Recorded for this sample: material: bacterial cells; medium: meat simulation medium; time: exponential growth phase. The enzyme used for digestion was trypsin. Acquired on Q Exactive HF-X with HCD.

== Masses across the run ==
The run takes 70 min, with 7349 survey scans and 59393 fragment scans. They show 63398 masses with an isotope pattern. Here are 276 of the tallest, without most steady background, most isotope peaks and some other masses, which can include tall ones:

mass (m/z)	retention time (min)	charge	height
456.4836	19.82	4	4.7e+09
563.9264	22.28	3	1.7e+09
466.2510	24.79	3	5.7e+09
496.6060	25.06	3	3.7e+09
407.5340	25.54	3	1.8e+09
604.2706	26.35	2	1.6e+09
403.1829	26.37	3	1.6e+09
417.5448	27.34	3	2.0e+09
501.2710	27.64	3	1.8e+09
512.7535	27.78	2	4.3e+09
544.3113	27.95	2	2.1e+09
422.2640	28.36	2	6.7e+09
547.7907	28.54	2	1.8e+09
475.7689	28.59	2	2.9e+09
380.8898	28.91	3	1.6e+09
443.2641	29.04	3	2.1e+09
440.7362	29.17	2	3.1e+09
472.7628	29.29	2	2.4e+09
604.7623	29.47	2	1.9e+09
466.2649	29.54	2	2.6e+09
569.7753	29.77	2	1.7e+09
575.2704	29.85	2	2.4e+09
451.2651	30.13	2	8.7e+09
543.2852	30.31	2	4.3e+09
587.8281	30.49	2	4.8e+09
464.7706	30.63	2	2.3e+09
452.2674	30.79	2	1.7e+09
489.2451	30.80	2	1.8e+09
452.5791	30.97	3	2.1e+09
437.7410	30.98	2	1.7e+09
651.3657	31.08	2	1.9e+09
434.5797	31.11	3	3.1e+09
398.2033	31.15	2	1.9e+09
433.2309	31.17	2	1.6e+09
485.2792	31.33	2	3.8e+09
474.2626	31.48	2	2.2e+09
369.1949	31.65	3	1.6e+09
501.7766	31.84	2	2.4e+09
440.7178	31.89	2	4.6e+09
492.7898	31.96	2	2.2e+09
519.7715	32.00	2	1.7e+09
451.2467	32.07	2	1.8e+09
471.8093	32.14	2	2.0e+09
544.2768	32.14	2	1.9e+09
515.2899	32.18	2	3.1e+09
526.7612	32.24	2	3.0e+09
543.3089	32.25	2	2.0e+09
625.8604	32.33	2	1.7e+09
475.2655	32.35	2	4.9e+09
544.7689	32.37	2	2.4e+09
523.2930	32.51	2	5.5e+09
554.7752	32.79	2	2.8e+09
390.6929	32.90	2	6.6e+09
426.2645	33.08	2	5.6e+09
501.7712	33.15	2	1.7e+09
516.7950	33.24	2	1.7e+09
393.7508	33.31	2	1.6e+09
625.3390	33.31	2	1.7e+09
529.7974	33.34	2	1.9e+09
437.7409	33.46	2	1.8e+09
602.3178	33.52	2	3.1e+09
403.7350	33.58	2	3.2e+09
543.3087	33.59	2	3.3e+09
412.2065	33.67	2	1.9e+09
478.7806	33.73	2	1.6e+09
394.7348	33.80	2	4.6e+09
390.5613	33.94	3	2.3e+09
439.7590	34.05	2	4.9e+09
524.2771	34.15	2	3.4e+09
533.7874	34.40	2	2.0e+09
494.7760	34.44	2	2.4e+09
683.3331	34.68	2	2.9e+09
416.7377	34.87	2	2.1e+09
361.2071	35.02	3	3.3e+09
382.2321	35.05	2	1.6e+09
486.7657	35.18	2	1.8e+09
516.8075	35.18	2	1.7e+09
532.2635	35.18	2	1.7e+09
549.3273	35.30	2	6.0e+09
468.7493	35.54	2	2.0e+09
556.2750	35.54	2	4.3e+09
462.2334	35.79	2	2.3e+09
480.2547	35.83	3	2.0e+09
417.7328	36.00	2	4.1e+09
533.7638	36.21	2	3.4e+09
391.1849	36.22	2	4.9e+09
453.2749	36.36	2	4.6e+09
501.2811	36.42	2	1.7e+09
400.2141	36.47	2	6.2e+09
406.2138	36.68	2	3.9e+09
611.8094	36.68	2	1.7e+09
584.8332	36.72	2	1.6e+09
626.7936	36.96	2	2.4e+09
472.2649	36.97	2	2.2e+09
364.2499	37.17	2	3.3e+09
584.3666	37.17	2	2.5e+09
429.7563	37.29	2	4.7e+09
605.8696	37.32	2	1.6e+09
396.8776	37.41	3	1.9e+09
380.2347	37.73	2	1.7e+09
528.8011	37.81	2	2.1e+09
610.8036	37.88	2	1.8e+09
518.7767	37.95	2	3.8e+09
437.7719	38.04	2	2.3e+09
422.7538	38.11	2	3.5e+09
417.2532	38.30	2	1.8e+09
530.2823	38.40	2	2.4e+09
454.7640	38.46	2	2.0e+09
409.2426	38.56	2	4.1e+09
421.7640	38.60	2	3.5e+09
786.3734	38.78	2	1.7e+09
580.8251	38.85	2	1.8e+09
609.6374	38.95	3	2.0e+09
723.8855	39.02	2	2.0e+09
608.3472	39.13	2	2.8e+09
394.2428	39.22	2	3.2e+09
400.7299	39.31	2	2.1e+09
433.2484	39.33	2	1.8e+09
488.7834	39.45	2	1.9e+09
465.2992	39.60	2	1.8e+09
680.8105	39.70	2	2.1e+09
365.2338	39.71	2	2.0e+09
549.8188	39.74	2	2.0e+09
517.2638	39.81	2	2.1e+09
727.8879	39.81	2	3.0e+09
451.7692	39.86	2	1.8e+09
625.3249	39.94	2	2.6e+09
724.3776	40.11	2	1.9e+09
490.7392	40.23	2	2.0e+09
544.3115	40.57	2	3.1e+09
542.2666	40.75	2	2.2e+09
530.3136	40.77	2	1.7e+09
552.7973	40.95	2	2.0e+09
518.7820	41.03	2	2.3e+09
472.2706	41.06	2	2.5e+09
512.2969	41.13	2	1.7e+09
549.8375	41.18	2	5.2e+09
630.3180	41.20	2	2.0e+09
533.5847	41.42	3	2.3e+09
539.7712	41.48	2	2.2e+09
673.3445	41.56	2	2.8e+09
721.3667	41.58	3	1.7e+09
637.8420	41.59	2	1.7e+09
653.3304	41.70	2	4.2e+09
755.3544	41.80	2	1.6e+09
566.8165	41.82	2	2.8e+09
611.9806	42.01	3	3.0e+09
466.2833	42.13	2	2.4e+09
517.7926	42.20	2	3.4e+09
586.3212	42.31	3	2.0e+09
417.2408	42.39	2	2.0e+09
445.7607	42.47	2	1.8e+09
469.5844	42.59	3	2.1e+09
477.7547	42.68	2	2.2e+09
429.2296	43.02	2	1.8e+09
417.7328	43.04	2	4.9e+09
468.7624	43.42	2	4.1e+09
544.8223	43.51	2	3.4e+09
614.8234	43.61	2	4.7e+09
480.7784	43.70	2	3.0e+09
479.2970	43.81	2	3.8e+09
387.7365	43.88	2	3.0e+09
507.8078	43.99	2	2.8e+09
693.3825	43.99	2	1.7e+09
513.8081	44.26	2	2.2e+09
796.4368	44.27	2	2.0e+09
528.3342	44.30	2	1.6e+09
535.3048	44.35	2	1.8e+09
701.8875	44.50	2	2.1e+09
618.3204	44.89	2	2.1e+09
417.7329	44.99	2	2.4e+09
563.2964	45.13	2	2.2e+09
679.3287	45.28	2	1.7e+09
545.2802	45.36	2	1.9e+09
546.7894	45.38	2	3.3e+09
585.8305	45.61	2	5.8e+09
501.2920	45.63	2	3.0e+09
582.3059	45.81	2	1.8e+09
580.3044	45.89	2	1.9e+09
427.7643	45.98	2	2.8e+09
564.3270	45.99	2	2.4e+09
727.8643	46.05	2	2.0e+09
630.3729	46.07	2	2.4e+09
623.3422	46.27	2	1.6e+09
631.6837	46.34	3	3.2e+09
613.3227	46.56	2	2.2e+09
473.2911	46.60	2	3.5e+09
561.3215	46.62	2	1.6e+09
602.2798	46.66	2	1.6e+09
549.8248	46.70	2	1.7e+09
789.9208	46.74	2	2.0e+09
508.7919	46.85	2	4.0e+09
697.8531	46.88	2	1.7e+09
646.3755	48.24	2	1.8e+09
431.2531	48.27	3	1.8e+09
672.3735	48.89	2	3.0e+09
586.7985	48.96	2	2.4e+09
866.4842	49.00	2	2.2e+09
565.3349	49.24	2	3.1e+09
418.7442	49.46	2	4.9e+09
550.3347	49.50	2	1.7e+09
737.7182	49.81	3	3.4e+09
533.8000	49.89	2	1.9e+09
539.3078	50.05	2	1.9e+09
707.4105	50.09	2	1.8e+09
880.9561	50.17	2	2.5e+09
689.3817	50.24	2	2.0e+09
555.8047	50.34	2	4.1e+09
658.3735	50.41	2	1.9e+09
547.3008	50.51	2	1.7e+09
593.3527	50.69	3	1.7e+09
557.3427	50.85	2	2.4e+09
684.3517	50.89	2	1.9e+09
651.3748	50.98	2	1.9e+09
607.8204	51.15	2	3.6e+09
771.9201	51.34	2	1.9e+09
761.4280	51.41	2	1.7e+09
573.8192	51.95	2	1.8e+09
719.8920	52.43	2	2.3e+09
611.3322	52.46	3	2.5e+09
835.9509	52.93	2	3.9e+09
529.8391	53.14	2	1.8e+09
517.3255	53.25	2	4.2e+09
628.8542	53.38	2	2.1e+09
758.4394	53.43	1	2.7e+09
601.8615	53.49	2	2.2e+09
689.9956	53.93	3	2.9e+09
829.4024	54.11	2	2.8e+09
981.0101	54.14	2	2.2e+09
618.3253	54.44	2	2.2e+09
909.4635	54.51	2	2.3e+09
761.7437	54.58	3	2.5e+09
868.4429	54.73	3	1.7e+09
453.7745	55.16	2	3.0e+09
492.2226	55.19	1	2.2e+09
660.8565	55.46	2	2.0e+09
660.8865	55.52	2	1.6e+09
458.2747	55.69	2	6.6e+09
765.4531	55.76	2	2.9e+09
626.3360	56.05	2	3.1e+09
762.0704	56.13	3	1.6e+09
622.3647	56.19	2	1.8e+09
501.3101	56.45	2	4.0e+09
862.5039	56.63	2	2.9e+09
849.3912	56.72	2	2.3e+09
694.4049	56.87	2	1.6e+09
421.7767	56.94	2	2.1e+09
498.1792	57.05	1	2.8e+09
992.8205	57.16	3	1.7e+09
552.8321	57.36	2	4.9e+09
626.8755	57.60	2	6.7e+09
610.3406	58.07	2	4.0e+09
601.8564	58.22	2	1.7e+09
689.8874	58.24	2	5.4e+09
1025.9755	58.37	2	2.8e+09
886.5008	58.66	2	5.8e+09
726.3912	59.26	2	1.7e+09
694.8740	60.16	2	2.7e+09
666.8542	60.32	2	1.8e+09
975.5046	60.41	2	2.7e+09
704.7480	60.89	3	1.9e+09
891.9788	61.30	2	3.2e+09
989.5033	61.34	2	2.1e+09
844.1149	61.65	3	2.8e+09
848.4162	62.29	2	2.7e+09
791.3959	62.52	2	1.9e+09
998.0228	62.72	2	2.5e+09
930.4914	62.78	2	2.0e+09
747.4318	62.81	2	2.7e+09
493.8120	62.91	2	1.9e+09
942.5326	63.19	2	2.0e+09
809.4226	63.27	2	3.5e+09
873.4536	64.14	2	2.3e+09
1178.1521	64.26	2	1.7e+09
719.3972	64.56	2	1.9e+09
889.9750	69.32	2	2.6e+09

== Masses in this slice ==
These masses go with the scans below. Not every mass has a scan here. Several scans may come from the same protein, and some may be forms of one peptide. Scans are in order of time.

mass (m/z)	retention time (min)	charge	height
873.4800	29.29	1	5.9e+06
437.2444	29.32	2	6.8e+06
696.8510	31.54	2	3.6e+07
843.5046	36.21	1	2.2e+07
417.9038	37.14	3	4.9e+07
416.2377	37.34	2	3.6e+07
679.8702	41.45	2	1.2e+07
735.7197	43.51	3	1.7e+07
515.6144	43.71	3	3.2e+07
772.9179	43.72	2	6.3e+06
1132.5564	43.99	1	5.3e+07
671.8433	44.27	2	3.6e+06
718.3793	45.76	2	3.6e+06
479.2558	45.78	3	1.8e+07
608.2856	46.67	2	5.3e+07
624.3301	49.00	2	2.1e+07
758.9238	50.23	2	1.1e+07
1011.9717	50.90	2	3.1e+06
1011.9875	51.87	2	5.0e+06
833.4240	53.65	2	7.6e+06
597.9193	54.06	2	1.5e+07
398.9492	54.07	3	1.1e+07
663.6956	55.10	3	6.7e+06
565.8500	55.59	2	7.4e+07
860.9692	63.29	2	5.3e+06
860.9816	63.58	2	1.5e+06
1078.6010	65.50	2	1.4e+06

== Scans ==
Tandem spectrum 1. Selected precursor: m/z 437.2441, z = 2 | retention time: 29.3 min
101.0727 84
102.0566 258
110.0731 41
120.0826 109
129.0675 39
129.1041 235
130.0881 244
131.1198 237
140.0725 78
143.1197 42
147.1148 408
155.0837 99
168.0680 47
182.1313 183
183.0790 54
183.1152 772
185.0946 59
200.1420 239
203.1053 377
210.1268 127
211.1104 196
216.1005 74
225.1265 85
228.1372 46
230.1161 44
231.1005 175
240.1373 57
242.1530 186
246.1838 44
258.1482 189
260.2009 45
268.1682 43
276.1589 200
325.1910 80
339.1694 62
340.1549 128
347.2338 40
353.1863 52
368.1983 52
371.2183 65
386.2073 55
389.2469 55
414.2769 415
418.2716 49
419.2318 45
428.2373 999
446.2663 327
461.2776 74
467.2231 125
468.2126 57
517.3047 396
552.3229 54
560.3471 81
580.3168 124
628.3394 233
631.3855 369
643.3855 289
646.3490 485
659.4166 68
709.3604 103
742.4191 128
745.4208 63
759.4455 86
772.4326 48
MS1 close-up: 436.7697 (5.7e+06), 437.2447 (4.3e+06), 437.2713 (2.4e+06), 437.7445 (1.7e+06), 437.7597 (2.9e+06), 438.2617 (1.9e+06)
Interpreted peaks:
101.0727,a1
102.0566,imm E
129.0675,int. AG
129.1041,y1-H2O
130.0881,y1-NH3
147.1148,y1
200.1420,a2
210.1268,b2-H2O
211.1104,b2-NH3
228.1372,b2
258.1482,y2-H2O
276.1589,y2
339.1694,b3-H2O
340.1549,b3-NH3
386.2073,y4-H2O
428.2373,p-H2O++
517.3047,y5
580.3168,b6-H2O
628.3394,y6-H2O
646.3490,y6
709.3604,b7-H2O
745.4208,y7
Match: QVEIAGEK
Posterior probability: 95%
Source protein: Response regulator transcription factor (RAK27_01985, A0AAW9JXL6, Carnobacterium maltaromaticum)
Probable co-eluting peptide: LQAVNTVK, 2+, precursor 436.77. Ions: b2 242.1530, y2 246.1838, y3 347.2338, y4 461.2776, y5 560.3471, y6 631.3855, y7 759.4455

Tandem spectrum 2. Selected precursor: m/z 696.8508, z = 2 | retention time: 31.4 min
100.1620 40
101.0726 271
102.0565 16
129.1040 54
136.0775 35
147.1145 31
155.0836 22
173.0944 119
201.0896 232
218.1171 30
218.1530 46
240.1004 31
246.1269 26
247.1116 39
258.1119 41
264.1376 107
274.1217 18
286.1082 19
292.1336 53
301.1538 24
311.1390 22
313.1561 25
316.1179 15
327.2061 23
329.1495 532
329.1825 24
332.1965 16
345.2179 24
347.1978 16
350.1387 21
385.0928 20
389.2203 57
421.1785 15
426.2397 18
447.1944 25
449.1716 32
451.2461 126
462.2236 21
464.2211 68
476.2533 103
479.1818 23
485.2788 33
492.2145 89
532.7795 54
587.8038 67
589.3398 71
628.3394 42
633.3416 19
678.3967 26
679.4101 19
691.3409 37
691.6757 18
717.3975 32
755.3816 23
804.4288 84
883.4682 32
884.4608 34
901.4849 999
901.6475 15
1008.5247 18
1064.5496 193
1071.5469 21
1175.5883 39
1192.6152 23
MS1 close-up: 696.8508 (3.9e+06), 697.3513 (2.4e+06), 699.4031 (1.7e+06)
Interpreted peaks:
101.0726,imm Q
102.0565,imm E
129.1040,y1-H2O
136.0775,imm Y
147.1145,y1
173.0944,a2
201.0896,b2
240.1004,int. EQ-H2O
258.1119,int. EQ
264.1376,int. QY-CO
292.1336,int. QY
301.1538,a3
311.1390,b3-H2O
313.1561,int. PSQ
329.1495,b3
332.1965,y3
389.2203,y4
421.1785,int. EQY
426.2397,int. PSQL
451.2461,y9++
464.2211,a4
476.2533,y5
492.2145,b4
532.7795,y10++
587.8038,y11-H2O++
589.3398,y6
717.3975,y7
804.4288,y8
883.4682,y9-H2O
884.4608,y9-NH3
901.4849,y9
1064.5496,y10
1175.5883,y11-NH3
1192.6152,y11
Match: AEQYPSQLSGGQK
Posterior probability: 99%
Source protein: Methionine ABC transporter ATP-binding protein (C122C_1404, A0ABM9V6F5)

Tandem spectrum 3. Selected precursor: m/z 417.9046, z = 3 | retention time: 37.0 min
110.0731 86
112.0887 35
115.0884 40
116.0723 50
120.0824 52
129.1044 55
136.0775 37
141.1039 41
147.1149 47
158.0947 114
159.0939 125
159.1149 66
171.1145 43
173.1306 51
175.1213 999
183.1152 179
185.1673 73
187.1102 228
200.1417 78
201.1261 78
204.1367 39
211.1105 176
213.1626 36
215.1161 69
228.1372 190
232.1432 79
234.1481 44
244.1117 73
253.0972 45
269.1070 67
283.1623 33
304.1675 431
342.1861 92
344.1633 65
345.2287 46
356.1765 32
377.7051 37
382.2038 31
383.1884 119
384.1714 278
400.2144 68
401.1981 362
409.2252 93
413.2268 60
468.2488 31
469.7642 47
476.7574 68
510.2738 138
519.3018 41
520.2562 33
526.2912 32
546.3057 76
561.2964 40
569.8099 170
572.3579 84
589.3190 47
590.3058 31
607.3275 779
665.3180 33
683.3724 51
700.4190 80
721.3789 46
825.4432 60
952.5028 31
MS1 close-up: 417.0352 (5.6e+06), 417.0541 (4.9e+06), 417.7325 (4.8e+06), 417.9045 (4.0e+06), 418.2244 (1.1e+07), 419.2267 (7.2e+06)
Interpreted peaks:
110.0731,imm H
112.0887,imm R-NH3
158.0947,y1-NH3
173.1306,a2
175.1213,y1
183.1152,b2-H2O
201.1261,b2
215.1161,y2-NH3
232.1432,y2
345.2287,y3
468.2488,y8-NH3++
476.7574,y8++
526.2912,y9++
561.2964,y10-NH3++
569.8099,y10++
572.3579,y5
700.4190,y6
952.5028,y8
Match: ISVDHQNLIGR
Posterior probability: 99%
Source protein: tetrahydrofolate synthase (C122C_1261, A0A9Q3SUP9)

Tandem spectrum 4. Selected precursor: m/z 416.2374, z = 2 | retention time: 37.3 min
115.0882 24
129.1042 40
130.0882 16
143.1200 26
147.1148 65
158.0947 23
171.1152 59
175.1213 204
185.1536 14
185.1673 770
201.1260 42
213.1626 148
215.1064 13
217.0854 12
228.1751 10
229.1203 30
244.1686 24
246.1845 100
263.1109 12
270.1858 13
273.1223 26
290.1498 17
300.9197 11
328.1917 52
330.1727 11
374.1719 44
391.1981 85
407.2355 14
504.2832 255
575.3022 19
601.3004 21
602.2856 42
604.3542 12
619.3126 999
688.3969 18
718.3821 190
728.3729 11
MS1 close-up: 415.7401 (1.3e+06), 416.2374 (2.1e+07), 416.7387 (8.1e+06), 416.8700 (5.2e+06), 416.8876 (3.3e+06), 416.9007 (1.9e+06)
Interpreted peaks:
158.0947,y1-NH3
175.1213,y1
185.1673,a2
201.1260,int. DL-CO
213.1626,b2
215.1064,int. VD
217.0854,int. TD
229.1203,int. DL
273.1223,y2-NH3
290.1498,y2
328.1917,b3
330.1727,int. DLT
374.1719,y3-NH3
391.1981,y3
407.2355,p-H2O++
504.2832,y4
601.3004,y5-H2O
602.2856,y5-NH3
619.3126,y5
718.3821,y6
Match: LVDLTDR
Posterior probability: 98%
Source protein: Methionine ABC transporter ATP-binding protein (C122C_1404, A0ABM9V6F5)

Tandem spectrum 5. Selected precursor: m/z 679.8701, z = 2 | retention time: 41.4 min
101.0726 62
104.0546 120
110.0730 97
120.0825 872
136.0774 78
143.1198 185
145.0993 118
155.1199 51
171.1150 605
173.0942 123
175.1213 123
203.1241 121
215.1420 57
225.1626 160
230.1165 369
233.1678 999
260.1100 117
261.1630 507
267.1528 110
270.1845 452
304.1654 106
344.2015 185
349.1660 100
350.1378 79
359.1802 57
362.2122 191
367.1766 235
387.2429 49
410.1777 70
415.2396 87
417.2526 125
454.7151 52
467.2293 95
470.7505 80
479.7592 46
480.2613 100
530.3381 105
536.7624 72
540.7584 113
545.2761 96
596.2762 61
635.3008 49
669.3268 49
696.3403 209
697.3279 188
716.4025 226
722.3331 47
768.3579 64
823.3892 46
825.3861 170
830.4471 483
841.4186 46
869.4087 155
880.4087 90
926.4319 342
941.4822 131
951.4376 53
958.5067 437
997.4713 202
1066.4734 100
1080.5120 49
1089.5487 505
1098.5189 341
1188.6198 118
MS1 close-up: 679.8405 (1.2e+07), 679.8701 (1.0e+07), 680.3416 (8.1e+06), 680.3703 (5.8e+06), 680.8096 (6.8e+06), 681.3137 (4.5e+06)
Interpreted peaks:
101.0726,imm Q
104.0546,imm M
143.1198,a2
171.1150,b2
175.1213,y1
270.1845,b3
304.1654,y2
359.1802,int. VMQ
417.2526,y3
470.7505,y8-H2O++
479.7592,y8++
530.3381,y4
536.7624,y9-NH3++
545.2761,y9++
716.4025,y6
830.4471,y7
941.4822,y8-NH3
958.5067,y8
1089.5487,y9
1188.6198,y10
Match: VAVMQNGEIIER
Posterior probability: 99%
Source protein: Methionine ABC transporter ATP-binding protein (C122C_1404, A0ABM9V6F5)
Probable co-eluting peptide: FFDAGTSGGMSGAR, 2+, precursor 680.80. Ions: b3 410.1777, y7 635.3008, y8 722.3331, y10 880.4087, y11 951.4376, y12 1066.4734

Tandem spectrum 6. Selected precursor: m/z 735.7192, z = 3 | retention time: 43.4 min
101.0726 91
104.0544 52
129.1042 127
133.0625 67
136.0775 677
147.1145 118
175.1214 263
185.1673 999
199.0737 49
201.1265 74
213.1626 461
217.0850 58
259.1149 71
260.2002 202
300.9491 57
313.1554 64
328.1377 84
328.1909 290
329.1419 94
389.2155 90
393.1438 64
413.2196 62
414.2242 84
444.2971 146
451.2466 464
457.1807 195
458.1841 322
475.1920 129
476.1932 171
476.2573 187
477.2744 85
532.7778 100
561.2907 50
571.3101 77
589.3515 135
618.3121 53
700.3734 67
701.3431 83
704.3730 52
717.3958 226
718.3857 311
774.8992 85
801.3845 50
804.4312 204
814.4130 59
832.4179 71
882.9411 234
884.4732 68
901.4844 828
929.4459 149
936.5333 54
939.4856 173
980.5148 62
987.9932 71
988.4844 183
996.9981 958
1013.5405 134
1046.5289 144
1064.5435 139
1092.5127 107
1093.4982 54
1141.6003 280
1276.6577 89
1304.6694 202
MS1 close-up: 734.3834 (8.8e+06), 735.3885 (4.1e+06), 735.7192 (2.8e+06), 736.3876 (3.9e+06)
Compared with scan 2, this peptide measures about 812.45 Da heavier. Recurring here: that scan's y4, y5, y7, y8, y9, y9++, y10 and y10++. Moved by the same mass: scan 2's b2 to 1013.5405 (b9 here), b3 to 1141.6003 (b10 here), b4 to 1304.6694 (b11 here).
Interpreted peaks:
101.0726,imm Q
129.1042,y1-H2O
136.0775,imm Y
147.1145,y1
185.1673,a2
199.0737,int. TD-H2O
201.1265,int. LS
213.1626,b2
217.0850,int. TD
313.1554,int. PSQ
328.1909,b3
389.2155,y4
451.2466,y9++
476.2573,y5
532.7778,y10++
571.3101,b10++
700.3734,y7-NH3
717.3958,y7
774.8992,y14++
804.4312,y8
832.4179,y15++
882.9411,y16++
901.4844,y9
939.4856,y17++
987.9932,y18-H2O++
988.4844,y18-NH3++
996.9981,y18++
1013.5405,b9
1046.5289,y19++
1064.5435,y10
1141.6003,b10
1304.6694,b11
Match: LVDLTDRAEQYPSQLSGGQK
Posterior probability: 99%
Source protein: Methionine ABC transporter ATP-binding protein (C122C_1404, A0ABM9V6F5)

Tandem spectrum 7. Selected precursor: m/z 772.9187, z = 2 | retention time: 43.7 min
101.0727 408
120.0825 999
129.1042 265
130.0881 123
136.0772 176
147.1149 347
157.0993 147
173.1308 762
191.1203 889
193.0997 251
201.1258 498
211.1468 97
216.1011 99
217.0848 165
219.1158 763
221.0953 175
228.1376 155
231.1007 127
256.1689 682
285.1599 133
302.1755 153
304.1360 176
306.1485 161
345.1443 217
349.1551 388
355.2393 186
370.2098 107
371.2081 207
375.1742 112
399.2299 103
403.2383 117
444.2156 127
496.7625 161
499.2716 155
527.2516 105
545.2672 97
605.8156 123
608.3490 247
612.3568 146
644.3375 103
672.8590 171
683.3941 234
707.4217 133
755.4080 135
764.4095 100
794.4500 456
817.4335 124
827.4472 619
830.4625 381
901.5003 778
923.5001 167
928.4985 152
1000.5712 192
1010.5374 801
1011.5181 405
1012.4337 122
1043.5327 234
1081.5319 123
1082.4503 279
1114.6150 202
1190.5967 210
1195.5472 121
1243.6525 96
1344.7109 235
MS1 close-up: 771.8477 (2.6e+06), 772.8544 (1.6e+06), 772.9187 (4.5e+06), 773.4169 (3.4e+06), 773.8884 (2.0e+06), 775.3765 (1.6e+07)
Interpreted peaks:
101.0727,imm Q
120.0825,imm F
129.1042,y1-H2O
130.0881,y1-NH3
147.1149,y1
173.1308,a2
201.1258,b2
285.1599,int. NVA
302.1755,b3
345.1443,int. TEN
371.2081,y3
403.2383,int. AFAL
444.2156,int. VTEN
499.2716,y4
527.2516,b5-H2O
545.2672,b5
612.3568,y5
644.3375,b6
672.8590,y12++
683.3941,y6
764.4095,p-NH3++
830.4625,y7
901.5003,y8
1000.5712,y9
1114.6150,y10
1243.6525,y11
1344.7109,y12
Match: TVTENVAFALQHSK
Posterior probability: 99%
Source protein: Methionine ABC transporter ATP-binding protein (C122C_1404, A0ABM9V6F5)
Probable co-eluting peptide: GVVVFNTPGGNANAVK, 2+, precursor 772.43. Ions: b2 157.0993, b3 256.1689, b4 355.2393, y9 827.4472, b10 928.4985

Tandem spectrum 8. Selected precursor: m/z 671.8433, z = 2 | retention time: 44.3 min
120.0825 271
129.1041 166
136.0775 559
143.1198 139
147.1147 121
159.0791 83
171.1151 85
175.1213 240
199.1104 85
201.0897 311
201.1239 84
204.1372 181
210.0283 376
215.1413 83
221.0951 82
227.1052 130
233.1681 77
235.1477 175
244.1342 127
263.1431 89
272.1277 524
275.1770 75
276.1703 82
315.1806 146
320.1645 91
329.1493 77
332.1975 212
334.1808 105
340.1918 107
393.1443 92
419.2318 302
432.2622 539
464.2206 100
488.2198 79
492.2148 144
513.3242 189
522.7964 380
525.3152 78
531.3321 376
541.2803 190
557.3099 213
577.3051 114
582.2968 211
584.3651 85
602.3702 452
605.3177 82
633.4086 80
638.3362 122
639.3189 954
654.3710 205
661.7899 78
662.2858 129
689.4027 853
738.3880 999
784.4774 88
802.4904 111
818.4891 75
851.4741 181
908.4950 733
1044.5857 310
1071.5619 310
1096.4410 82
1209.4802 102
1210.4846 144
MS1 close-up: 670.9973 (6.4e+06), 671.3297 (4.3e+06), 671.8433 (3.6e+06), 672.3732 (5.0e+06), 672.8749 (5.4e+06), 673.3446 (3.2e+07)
Interpreted peaks:
129.1041,y1-H2O
136.0775,imm Y
143.1198,int. GI-CO
147.1147,y1
171.1151,int. GI
204.1372,y2
221.0951,int. YG
235.1477,int. VY-CO
244.1342,a3
263.1431,int. VY
272.1277,b3
275.1770,y3
320.1645,y7++
332.1975,y4
334.1808,int. YGI
419.2318,y5
464.2206,a5
492.2148,b5
577.3051,y12-NH3++
582.2968,y6
639.3189,y7
738.3880,y8
851.4741,y9
908.4950,y10
1071.5619,y11
Match: GDVYGIVGYSGAGK
Posterior probability: 99%
Source protein: Methionine ABC transporter ATP-binding protein (C122C_1404, A0ABM9V6F5)

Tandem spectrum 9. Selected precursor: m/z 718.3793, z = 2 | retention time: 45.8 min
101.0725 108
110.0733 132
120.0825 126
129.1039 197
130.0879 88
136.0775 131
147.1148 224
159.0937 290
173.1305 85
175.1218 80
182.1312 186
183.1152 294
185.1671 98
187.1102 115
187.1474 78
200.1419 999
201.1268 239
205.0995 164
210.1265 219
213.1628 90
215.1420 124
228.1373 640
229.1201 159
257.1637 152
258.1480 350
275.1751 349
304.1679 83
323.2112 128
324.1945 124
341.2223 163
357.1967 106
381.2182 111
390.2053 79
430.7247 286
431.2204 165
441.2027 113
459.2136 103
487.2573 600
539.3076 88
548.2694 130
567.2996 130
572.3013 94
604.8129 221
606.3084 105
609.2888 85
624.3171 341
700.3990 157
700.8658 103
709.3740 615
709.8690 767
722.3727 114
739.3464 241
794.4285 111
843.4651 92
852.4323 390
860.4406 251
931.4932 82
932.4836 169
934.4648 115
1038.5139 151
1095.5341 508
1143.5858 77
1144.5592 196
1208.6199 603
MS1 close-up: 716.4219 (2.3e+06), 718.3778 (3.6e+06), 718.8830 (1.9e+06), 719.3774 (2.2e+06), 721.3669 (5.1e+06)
Interpreted peaks:
101.0725,a1
110.0733,imm H
129.1039,y1-H2O
130.0879,y1-NH3
147.1148,y1
159.0937,imm W
185.1671,int. VL-CO
200.1419,a2
201.1268,int. LD-CO
210.1265,b2-H2O
213.1628,int. VL
228.1373,b2
229.1201,int. LD
257.1637,y2-H2O
258.1480,y2-NH3
275.1751,y2
323.2112,b3-H2O
324.1945,b3-NH3
341.2223,b3
357.1967,int. LGW
381.2182,b4-NH3
390.2053,y3
487.2573,y4
548.2694,y9++
567.2996,b5-NH3
604.8129,y10++
606.3084,y5-H2O
624.3171,y5
709.3740,p-H2O++
709.8690,p-NH3++
739.3464,y6
794.4285,b7-H2O
852.4323,y7
931.4932,b8-H2O
1038.5139,y8
1095.5341,y9
1144.5592,b10-NH3
1208.6199,y10
Match: QVLGWLDHPDQK
Posterior probability: 99%
Source protein: tetrahydrofolate synthase (C122C_1261, A0A9Q3SUP9)

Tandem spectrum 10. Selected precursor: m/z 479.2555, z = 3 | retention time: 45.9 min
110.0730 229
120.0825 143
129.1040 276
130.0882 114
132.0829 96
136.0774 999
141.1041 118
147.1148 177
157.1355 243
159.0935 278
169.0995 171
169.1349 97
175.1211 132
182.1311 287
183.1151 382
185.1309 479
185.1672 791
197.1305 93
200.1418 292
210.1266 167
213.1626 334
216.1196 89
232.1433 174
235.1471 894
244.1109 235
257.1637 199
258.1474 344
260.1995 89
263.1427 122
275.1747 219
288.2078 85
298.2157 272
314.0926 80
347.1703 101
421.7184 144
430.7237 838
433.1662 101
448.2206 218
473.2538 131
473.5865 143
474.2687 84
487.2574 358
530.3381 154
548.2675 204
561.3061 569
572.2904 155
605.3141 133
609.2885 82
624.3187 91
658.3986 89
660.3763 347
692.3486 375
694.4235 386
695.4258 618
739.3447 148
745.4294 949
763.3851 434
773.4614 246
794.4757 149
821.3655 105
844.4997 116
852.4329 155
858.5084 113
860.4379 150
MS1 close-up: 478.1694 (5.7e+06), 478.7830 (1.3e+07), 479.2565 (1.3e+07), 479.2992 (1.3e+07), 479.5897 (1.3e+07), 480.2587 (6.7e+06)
The same neutral mass as scan 9, in a different charge state and at about the same time. Shared peaks include that scan's y1, y2, y4, y5, y6, y7 and y9++.
Interpreted peaks:
110.0730,imm H
129.1040,y1-H2O
130.0882,y1-NH3
147.1148,y1
159.0935,imm W
200.1418,a2
210.1266,b2-H2O
257.1637,y2-H2O
258.1474,y2-NH3
275.1747,y2
473.2538,p-H2O+++
473.5865,p-H2O+++ isotope
487.2574,y4
548.2675,y9++
572.2904,b10-H2O++
624.3187,y5
739.3447,y6
852.4329,y7
Match: QVLGWLDHPDQK
Posterior probability: 99%
Source protein: tetrahydrofolate synthase (C122C_1261, A0A9Q3SUP9)

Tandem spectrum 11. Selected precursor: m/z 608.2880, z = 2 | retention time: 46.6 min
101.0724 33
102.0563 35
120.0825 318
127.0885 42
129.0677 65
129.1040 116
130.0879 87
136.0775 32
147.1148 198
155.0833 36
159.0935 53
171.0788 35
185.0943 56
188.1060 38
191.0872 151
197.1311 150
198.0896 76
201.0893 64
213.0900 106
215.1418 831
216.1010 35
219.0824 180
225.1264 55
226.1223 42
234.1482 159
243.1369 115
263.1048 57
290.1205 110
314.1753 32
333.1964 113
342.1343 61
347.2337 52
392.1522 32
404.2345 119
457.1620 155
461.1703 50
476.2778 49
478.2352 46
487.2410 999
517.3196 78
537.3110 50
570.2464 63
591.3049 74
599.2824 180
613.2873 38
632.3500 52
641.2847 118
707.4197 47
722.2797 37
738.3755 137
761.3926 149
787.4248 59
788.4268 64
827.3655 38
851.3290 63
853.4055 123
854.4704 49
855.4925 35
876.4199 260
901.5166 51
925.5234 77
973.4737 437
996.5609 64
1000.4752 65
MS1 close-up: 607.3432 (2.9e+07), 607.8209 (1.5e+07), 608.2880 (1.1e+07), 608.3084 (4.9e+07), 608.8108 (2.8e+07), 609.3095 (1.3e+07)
Interpreted peaks:
101.0724,a1
102.0563,imm E
120.0825,imm F
129.1040,y1-H2O
130.0879,y1-NH3
147.1148,y1
188.1060,a2
198.0896,b2-H2O
216.1010,b2
234.1482,y2
347.2337,y3
392.1522,int. FDE
461.1703,b4-NH3
476.2778,y4
591.3049,y5
599.2824,p-H2O++
738.3755,y6
851.3290,b7-H2O
853.4055,y7
1000.4752,y8
Match: QSFDFDEISK
Posterior probability: 99%
Source protein: UPF0346 protein C122C_1192 (C122C_1192, A0A9Q3SYQ8)

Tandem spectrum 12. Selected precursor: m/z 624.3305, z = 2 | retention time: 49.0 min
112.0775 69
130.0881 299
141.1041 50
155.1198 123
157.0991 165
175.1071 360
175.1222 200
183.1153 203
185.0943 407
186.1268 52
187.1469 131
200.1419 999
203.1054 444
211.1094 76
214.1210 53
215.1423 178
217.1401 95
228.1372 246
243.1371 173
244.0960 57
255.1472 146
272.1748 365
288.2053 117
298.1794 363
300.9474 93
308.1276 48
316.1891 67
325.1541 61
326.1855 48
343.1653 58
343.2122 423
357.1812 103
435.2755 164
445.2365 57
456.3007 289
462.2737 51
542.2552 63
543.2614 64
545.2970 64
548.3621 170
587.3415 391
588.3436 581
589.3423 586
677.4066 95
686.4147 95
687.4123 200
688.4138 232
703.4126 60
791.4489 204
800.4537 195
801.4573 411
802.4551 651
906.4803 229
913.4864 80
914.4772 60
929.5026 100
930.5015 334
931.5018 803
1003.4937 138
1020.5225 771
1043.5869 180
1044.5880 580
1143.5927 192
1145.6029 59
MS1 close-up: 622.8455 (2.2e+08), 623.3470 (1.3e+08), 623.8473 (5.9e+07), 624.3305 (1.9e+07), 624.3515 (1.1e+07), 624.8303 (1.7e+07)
Interpreted peaks:
175.1222,y1
200.1419,a2
211.1094,b2-NH3
228.1372,b2
288.2053,y2
325.1541,b3-NH3
343.1653,int. LND
357.1812,int. NEL
435.2755,y3
548.3621,y4
677.4066,y5
791.4489,y6
906.4803,y7
1003.4937,y8-NH3
1020.5225,y8
Match: NLNDNELFIR
Posterior probability: 99%
Source protein: Methionine ABC transporter ATP-binding protein (C122C_1404, A0ABM9V6F5)
Probable co-eluting peptide: TTLENVMLAPR, 2+, precursor 622.85. Ions: b2 203.1054, y2 272.1748, b3 316.1891, y3 343.2122, b4 445.2365, y4 456.3007, y5 587.3415, y6 686.4147, y7 800.4537, y8 929.5026

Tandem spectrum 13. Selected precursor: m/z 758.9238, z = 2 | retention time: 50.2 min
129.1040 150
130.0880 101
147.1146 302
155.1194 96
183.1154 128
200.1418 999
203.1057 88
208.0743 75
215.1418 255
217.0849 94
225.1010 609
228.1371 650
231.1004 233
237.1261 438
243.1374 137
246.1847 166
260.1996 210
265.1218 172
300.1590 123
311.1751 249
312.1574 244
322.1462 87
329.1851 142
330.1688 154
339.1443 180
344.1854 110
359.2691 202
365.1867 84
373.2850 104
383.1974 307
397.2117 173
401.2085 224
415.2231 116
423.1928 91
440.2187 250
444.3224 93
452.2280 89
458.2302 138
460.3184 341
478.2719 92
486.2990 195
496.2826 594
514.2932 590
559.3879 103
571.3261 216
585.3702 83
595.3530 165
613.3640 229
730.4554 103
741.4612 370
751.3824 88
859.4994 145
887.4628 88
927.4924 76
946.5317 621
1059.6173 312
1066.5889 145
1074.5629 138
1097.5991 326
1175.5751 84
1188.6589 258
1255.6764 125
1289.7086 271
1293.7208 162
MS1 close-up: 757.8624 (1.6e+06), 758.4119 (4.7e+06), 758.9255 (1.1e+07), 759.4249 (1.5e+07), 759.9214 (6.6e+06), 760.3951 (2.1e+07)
Interpreted peaks:
129.1040,y1-H2O
130.0880,y1-NH3
147.1146,y1
200.1418,a2
228.1371,b2
260.1996,y2
311.1751,b3-H2O
312.1574,b3-NH3
329.1851,b3
330.1688,int. EIS
344.1854,int. LTE
373.2850,y3
440.2187,b4-H2O
444.3224,y4
458.2302,b4
730.4554,y7
859.4994,y8
946.5317,y9
1059.6173,y10
1188.6589,y11
1289.7086,y12
Match: NLTEISENTAAIIK
Posterior probability: 99%
Source protein: tetrahydrofolate synthase (C122C_1261, A0A9Q3SUP9)

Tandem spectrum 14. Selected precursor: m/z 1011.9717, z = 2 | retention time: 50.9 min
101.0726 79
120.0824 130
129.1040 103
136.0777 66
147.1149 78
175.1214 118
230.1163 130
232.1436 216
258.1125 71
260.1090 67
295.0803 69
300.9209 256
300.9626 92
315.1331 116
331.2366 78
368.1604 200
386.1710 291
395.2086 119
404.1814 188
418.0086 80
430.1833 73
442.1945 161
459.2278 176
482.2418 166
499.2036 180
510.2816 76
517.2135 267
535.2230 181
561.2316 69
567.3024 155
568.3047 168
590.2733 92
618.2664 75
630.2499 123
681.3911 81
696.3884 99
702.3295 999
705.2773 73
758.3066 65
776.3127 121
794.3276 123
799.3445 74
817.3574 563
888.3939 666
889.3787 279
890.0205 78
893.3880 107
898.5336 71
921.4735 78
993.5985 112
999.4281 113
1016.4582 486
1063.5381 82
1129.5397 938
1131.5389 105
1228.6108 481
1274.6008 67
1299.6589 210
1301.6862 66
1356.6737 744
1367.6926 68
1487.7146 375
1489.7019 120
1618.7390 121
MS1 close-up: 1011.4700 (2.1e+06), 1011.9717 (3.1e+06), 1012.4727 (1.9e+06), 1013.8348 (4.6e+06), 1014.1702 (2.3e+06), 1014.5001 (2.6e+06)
Interpreted peaks:
101.0726,imm Q
136.0777,imm Y
175.1214,y1
230.1163,int. TGA
232.1436,y2
258.1125,b3-H2O
260.1090,int. GAM
315.1331,b4-H2O
386.1710,b5-H2O
395.2086,y3
404.1814,b5
482.2418,y4
517.2135,b6-H2O
535.2230,b6
702.3295,y6
705.2773,b8-H2O
776.3127,b9-H2O
794.3276,b9
799.3445,y7-H2O
817.3574,y7
888.3939,y8
893.3880,b10
999.4281,y9-NH3
1016.4582,y9
1129.5397,y10
1228.6108,y11
1299.6589,y12
1356.6737,y13
1487.7146,y14
Match: SSTGAMMGAVLQAN[Deamidated]GYSYGR with an M+1 precursor
Posterior probability: 90%
Source protein: tetrahydrofolate synthase (C122C_1261, A0A9Q3SUP9)

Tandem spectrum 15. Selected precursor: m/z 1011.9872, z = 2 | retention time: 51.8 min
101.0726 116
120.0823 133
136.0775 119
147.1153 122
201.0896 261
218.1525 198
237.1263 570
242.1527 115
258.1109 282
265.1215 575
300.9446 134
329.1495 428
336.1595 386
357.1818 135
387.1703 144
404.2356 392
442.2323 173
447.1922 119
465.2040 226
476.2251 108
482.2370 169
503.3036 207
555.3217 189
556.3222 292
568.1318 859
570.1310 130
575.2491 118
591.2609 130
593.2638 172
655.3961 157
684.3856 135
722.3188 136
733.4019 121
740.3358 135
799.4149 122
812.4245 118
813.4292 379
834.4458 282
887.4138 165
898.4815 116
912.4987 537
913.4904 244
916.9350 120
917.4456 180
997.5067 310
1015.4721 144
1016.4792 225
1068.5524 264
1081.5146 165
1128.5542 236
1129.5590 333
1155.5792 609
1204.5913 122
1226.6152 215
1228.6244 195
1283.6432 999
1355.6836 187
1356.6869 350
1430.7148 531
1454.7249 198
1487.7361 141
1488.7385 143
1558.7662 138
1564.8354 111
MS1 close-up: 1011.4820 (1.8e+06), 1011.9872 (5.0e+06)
Interpreted peaks:
101.0726,imm Q
136.0775,imm Y
258.1109,b3-H2O
482.2370,y4
887.4138,y8
1015.4721,y9
1016.4792,y9 isotope
1128.5542,y10
1129.5590,y10 isotope
1355.6836,y13
1356.6869,y13 isotope
Match: SSTGAMMGAVLQANGYSYGR with an M+2 precursor
Posterior probability: 65%
Source protein: tetrahydrofolate synthase (C122C_1261, A0A9Q3SUP9), if the peptide is right

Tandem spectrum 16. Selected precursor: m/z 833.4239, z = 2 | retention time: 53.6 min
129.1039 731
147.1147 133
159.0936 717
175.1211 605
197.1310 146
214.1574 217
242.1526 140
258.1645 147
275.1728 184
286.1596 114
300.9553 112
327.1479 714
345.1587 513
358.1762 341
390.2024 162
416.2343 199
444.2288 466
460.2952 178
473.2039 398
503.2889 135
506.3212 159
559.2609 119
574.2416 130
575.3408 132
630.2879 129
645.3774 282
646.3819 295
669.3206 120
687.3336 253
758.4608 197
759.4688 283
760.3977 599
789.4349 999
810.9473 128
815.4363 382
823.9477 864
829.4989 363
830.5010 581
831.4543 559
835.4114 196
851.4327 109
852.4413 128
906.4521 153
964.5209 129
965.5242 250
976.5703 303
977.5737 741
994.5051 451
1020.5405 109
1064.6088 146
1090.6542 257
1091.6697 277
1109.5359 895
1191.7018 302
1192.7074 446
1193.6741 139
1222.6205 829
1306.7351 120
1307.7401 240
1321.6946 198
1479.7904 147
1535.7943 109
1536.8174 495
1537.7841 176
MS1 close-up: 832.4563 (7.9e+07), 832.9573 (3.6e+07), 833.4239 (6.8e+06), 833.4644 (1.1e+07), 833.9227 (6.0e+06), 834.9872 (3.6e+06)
Interpreted peaks:
159.0936,imm W
175.1211,y1
327.1479,b3-H2O
345.1587,b3
416.2343,a4
444.2288,b4
460.2952,y4
760.3977,y7
831.4543,y8
835.4114,b7
906.4521,b8
994.5051,y9
1109.5359,y10
1222.6205,y11
1321.6946,y12
Match: GTWVIDYAGQDLTAR
Posterior probability: 99%
Source protein: tetrahydrofolate synthase (C122C_1261, A0A9Q3SUP9)

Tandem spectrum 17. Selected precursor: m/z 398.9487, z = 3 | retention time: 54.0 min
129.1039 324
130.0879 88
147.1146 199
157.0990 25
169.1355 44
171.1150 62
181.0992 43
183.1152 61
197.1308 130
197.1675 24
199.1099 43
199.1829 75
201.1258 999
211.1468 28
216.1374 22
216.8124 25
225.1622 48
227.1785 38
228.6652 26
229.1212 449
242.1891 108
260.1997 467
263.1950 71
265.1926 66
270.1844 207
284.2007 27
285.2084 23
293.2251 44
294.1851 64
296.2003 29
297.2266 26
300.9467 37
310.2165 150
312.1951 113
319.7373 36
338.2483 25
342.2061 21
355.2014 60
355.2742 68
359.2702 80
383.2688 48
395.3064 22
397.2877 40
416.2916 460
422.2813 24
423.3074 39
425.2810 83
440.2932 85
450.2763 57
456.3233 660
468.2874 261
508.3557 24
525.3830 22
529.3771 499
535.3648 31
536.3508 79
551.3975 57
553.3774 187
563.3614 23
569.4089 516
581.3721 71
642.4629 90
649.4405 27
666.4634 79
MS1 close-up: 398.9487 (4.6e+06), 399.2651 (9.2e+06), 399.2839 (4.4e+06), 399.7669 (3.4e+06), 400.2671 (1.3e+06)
Interpreted peaks:
129.1039,y1-H2O
130.0879,y1-NH3
147.1146,y1
225.1622,b2-NH3
242.1891,b2
260.1997,y2
265.1926,y5++
270.1844,int. LGV
284.2007,int. ILG
294.1851,int. PTL-H2O
312.1951,int. PTL
359.2702,y3
383.2688,int. ILGV
397.2877,int. LILG
416.2916,y4
422.2813,b4-H2O
425.2810,int. PTLI
440.2932,b4
525.3830,a5
529.3771,y5
535.3648,b5-H2O
536.3508,b5-NH3
553.3774,b5
642.4629,y6
649.4405,b6-NH3
666.4634,b6
Match: IKPTLILGVLK
Posterior probability: 99%
Source protein: tetrahydrofolate synthase (C122C_1261, A0A9Q3SUP9)

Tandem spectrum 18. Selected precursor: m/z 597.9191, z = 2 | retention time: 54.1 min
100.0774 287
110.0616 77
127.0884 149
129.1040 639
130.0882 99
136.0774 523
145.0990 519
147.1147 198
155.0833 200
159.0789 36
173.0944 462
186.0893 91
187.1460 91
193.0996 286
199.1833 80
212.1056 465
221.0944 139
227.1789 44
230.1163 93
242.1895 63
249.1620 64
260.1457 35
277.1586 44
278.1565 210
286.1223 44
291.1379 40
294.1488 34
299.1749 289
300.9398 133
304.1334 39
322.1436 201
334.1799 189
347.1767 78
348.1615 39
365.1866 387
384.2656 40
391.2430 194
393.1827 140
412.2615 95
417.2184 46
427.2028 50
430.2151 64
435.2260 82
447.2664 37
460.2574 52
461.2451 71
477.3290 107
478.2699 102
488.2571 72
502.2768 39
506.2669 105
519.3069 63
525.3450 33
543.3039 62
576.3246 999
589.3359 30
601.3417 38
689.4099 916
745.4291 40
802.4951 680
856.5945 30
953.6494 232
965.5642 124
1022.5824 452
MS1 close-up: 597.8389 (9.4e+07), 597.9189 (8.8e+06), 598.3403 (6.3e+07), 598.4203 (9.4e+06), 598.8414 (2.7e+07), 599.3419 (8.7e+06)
Interpreted peaks:
129.1040,y1-H2O
130.0882,y1-NH3
147.1147,y1
242.1895,b2
477.3290,y9++
856.5945,y8
953.6494,y9
Match: IKPTLILGVLK
Posterior probability: 90%
Source protein: tetrahydrofolate synthase (C122C_1261, A0A9Q3SUP9)
Probable co-eluting peptide: ATGYLIGQLMK, 2+, precursor 597.84. Ions: b2 173.0944, b3 230.1163, y2 278.1565, y3 391.2430, b4 393.1827, b5 506.2669, y5 576.3246, y6 689.4099, y7 802.4951, y8 965.5642, y9 1022.5824

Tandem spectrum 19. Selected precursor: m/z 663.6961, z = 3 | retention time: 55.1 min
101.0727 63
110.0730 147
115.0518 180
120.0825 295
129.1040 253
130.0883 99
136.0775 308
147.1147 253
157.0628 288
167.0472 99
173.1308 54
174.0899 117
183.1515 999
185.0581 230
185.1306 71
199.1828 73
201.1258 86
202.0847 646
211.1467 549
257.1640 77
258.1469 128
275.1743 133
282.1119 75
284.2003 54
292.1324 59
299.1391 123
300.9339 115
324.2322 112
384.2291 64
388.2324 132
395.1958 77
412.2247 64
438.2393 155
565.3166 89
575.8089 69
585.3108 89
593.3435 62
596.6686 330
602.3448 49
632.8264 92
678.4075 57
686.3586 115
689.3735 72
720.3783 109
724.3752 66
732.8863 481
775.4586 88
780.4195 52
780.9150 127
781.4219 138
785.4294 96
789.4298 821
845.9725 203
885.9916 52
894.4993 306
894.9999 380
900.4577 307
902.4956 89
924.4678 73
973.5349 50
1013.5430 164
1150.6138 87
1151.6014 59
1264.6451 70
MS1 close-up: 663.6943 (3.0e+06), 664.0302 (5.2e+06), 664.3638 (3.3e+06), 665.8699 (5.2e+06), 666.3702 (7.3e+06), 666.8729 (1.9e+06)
Interpreted peaks:
101.0727,imm Q
110.0730,imm H
120.0825,imm F
129.1040,y1-H2O
130.0883,y1-NH3
136.0775,imm Y
147.1147,y1
173.1308,int. IS-CO
174.0899,a2
183.1515,int. PI-CO
185.0581,b2-NH3
201.1258,int. IS
202.0847,b2
211.1467,int. PI
257.1640,y2-H2O
258.1469,y2-NH3
275.1743,y2
282.1119,b3-NH3
292.1324,int. YQ
299.1391,b3
324.2322,int. PII
384.2291,a4
395.1958,b4-NH3
412.2247,b4
438.2393,y3
575.8089,y9++
585.3108,y4
596.6686,y15+++
632.8264,y10++
686.3586,y5
689.3735,y11++
724.3752,y12-NH3++
732.8863,y12++
780.4195,y13-H2O++
780.9150,y13-NH3++
781.4219,y13-NH3++ isotope
785.4294,y6
789.4298,y13++
845.9725,y14++
885.9916,y15-NH3++
894.4993,y15++
894.9999,y15++ isotope
900.4577,y7
1013.5430,y8
1150.6138,y9
1264.6451,y10
Match: SNPIISLNHIDVTFYQK
Posterior probability: 99%
Source protein: Methionine ABC transporter ATP-binding protein (C122C_1404, A0ABM9V6F5)

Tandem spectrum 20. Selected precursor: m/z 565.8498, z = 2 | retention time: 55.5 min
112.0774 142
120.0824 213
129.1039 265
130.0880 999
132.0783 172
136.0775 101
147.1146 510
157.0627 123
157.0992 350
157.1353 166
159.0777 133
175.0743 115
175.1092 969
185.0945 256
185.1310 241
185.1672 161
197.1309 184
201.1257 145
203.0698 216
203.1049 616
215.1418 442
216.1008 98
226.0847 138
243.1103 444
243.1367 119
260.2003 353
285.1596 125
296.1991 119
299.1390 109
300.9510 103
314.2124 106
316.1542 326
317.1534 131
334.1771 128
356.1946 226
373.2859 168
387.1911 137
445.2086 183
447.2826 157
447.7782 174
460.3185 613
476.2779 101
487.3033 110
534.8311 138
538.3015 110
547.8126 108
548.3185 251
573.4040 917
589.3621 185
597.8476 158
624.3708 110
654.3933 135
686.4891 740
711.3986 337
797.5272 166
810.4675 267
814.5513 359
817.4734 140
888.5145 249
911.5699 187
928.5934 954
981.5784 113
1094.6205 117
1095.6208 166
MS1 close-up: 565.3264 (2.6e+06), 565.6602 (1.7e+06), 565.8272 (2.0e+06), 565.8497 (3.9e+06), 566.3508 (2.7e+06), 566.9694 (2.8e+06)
Interpreted peaks:
129.1039,y1-H2O
130.0880,y1-NH3
147.1146,y1
175.1092,a2
185.0945,b2-H2O
201.1257,int. LS
203.1049,b2
216.1008,int. TN
243.1103,int. NQ
260.2003,y2
296.1991,int. ILS-H2O
299.1390,b3-H2O
314.2124,int. ILS
317.1534,b3
356.1946,int. NQI
373.2859,y3
445.2086,b4
460.3185,y4
573.4040,y5
686.4891,y6
797.5272,y7-NH3
814.5513,y7
911.5699,y8-NH3
928.5934,y8
Match: TTNQILSLLK
Posterior probability: 99%
Source protein: Methionine ABC transporter ATP-binding protein (C122C_1404, A0ABM9V6F5)

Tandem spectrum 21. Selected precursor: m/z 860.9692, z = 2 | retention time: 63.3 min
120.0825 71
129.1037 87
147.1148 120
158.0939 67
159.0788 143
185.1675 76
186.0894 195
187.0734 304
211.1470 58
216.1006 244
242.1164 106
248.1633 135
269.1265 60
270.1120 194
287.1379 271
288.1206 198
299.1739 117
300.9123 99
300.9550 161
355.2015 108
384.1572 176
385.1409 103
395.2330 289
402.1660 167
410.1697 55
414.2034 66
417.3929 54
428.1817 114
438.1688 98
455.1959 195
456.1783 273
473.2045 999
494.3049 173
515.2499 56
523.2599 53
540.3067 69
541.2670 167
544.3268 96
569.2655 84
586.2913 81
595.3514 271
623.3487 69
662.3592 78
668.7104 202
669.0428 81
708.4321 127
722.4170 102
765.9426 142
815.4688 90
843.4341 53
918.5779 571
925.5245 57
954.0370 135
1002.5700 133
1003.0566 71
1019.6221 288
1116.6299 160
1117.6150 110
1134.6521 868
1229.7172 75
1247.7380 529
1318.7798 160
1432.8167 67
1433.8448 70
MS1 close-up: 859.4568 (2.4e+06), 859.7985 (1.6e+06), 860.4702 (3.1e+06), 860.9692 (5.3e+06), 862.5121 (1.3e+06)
Interpreted peaks:
120.0825,imm F
129.1037,y1-H2O
147.1148,y1
158.0939,int. NA-CO
159.0788,a2
186.0894,int. NA
187.0734,b2
211.1470,int. PL
216.1006,int. TN
248.1633,y2
269.1265,int. ATN-H2O
270.1120,b3-H2O
287.1379,int. ATN
288.1206,b3
299.1739,int. NAI
384.1572,b4-H2O
385.1409,b4-NH3
395.2330,y3
402.1660,b4
414.2034,int. NAID
455.1959,b5-H2O
456.1783,b5-NH3
473.2045,b5
494.3049,y4
569.2655,b6-NH3
586.2913,b6
595.3514,y5
708.4321,y6
918.5779,y8
1019.6221,y9
1116.6299,y10-H2O
1117.6150,y10-NH3
1134.6521,y10
1229.7172,y11-H2O
1247.7380,y11
1318.7798,y12
1432.8167,y13
Match: DATNAIDTPLLTVFTK with an M+1 precursor
Posterior probability: 99%
Source protein: tetrahydrofolate synthase (C122C_1261, A0A9Q3SUP9)

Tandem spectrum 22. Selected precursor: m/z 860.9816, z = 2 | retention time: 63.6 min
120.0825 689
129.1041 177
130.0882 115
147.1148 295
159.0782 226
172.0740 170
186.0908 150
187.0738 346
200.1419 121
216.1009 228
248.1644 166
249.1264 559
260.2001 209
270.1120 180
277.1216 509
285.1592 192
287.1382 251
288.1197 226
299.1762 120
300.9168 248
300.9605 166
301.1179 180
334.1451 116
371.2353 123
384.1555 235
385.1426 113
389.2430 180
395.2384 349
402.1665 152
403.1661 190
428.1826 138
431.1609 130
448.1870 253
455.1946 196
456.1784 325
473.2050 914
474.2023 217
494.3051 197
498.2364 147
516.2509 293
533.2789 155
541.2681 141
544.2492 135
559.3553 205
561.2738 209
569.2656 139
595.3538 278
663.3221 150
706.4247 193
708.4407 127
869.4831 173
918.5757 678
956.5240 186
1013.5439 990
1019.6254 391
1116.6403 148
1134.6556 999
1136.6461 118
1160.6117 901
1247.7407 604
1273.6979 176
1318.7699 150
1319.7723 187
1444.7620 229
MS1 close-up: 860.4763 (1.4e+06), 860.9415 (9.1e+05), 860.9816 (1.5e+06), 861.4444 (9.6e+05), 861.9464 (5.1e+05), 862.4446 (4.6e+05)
Interpreted peaks:
120.0825,imm F
129.1041,y1-H2O
130.0882,y1-NH3
147.1148,y1
159.0782,a2
186.0908,int. NA
187.0738,b2
216.1009,int. TN
248.1644,y2
249.1264,int. FT
270.1120,b3-H2O
287.1382,int. ATN
288.1197,b3
299.1762,int. NAI
384.1555,b4-H2O
385.1426,b4-NH3
395.2384,y3
402.1665,b4
455.1946,b5-H2O
456.1784,b5-NH3
473.2050,b5
494.3051,y4
569.2656,b6-NH3
595.3538,y5
708.4407,y6
918.5757,y8
1019.6254,y9
1116.6403,y10-H2O
1134.6556,y10
1247.7407,y11
1318.7699,y12
1319.7723,y12 isotope
Match: DATNAIDTPLLTVFTK with an M+1 precursor
Posterior probability: 90%
Source protein: tetrahydrofolate synthase (C122C_1261, A0A9Q3SUP9)

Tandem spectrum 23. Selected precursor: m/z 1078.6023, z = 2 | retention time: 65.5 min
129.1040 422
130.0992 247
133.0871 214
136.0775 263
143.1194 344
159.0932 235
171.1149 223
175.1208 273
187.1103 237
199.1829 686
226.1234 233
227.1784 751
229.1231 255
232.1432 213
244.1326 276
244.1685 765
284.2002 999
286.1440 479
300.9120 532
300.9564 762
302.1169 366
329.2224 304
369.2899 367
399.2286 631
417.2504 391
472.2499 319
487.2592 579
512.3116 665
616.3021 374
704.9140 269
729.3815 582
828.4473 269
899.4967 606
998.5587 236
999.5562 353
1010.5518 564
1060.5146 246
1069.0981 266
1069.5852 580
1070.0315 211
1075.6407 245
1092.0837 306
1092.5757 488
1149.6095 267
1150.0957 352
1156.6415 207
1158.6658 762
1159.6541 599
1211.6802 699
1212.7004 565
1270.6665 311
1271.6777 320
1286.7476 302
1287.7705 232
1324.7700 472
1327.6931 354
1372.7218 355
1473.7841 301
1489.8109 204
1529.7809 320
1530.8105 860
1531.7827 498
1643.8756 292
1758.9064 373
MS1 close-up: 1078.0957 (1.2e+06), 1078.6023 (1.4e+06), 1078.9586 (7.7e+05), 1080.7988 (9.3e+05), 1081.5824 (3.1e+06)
Interpreted peaks: nothing assigned
Match: no peptide assigned
Part of the spectrum fits: IIGIDLGTTNSAVAVLEGGEPK, 2+, precursor 1077.60. Ions: b5 512.3116, y7 729.3815, y8 828.4473, b10 998.5587, y11 1069.5852, y13 1270.6665, y16 1529.7809

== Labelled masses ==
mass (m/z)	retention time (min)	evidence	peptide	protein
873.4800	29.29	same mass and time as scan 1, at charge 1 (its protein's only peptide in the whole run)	QVEIAGEK	Response regulator transcription factor (A0AAW9JXL6) (rests on one peptide)
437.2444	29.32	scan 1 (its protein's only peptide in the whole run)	QVEIAGEK	Response regulator transcription factor (A0AAW9JXL6) (rests on one peptide)
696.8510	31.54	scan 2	AEQYPSQLSGGQK	Methionine ABC transporter ATP-binding protein (A0ABM9V6F5)
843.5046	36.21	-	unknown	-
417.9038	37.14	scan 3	ISVDHQNLIGR	tetrahydrofolate synthase (A0A9Q3SUP9)
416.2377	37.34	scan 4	LVDLTDR	Methionine ABC transporter ATP-binding protein (A0ABM9V6F5)
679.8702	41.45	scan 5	VAVMQNGEIIER	Methionine ABC transporter ATP-binding protein (A0ABM9V6F5)
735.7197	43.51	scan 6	LVDLTDRAEQYPSQLSGGQK	Methionine ABC transporter ATP-binding protein (A0ABM9V6F5)
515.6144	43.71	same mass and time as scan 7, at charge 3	TVTENVAFALQHSK	Methionine ABC transporter ATP-binding protein (A0ABM9V6F5)
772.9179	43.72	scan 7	TVTENVAFALQHSK	Methionine ABC transporter ATP-binding protein (A0ABM9V6F5)
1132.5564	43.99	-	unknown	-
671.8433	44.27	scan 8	GDVYGIVGYSGAGK	Methionine ABC transporter ATP-binding protein (A0ABM9V6F5)
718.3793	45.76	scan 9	QVLGWLDHPDQK	tetrahydrofolate synthase (A0A9Q3SUP9)
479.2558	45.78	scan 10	QVLGWLDHPDQK	tetrahydrofolate synthase (A0A9Q3SUP9)
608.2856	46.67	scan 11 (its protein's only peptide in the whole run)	QSFDFDEISK	UPF0346 protein C122C_1192 (A0A9Q3SYQ8) (rests on one peptide)
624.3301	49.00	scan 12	NLNDNELFIR	Methionine ABC transporter ATP-binding protein (A0ABM9V6F5)
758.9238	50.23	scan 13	NLTEISENTAAIIK	tetrahydrofolate synthase (A0A9Q3SUP9)
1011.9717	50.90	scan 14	SSTGAMMGAVLQAN[Deamidated]GYSYGR with an M+1 precursor	tetrahydrofolate synthase (A0A9Q3SUP9)
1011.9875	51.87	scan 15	SSTGAMMGAVLQANGYSYGR with an M+2 precursor (uncertain)	tetrahydrofolate synthase (A0A9Q3SUP9), if the peptide is right
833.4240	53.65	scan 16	GTWVIDYAGQDLTAR	tetrahydrofolate synthase (A0A9Q3SUP9)
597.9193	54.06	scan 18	IKPTLILGVLK	tetrahydrofolate synthase (A0A9Q3SUP9)
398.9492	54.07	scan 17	IKPTLILGVLK	tetrahydrofolate synthase (A0A9Q3SUP9)
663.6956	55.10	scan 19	SNPIISLNHIDVTFYQK	Methionine ABC transporter ATP-binding protein (A0ABM9V6F5)
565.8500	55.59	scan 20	TTNQILSLLK	Methionine ABC transporter ATP-binding protein (A0ABM9V6F5)
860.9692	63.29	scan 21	DATNAIDTPLLTVFTK with an M+1 precursor	tetrahydrofolate synthase (A0A9Q3SUP9)
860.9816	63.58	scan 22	DATNAIDTPLLTVFTK with an M+1 precursor	tetrahydrofolate synthase (A0A9Q3SUP9)
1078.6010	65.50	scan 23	unknown	-

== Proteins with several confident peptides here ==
- Scans 2, 4, 5, 6, 7, 8, 12, 19 and 20: 9 peptides of Methionine ABC transporter ATP-binding protein (C122C_1404, A0ABM9V6F5). These scans cover residues 2-18, 35-48, 112-125, 141-160, 189-198, 225-236 and 276-285 of its 359 residues.
- Scans 3, 9, 10, 13, 14, 16, 17, 18, 21 and 22: 7 peptides of tetrahydrofolate synthase (C122C_1261, A0A9Q3SUP9). These scans cover residues 40-51, 64-83, 162-202, 204-218 and 341-351 of its 442 residues. Scan 15 may belong here too.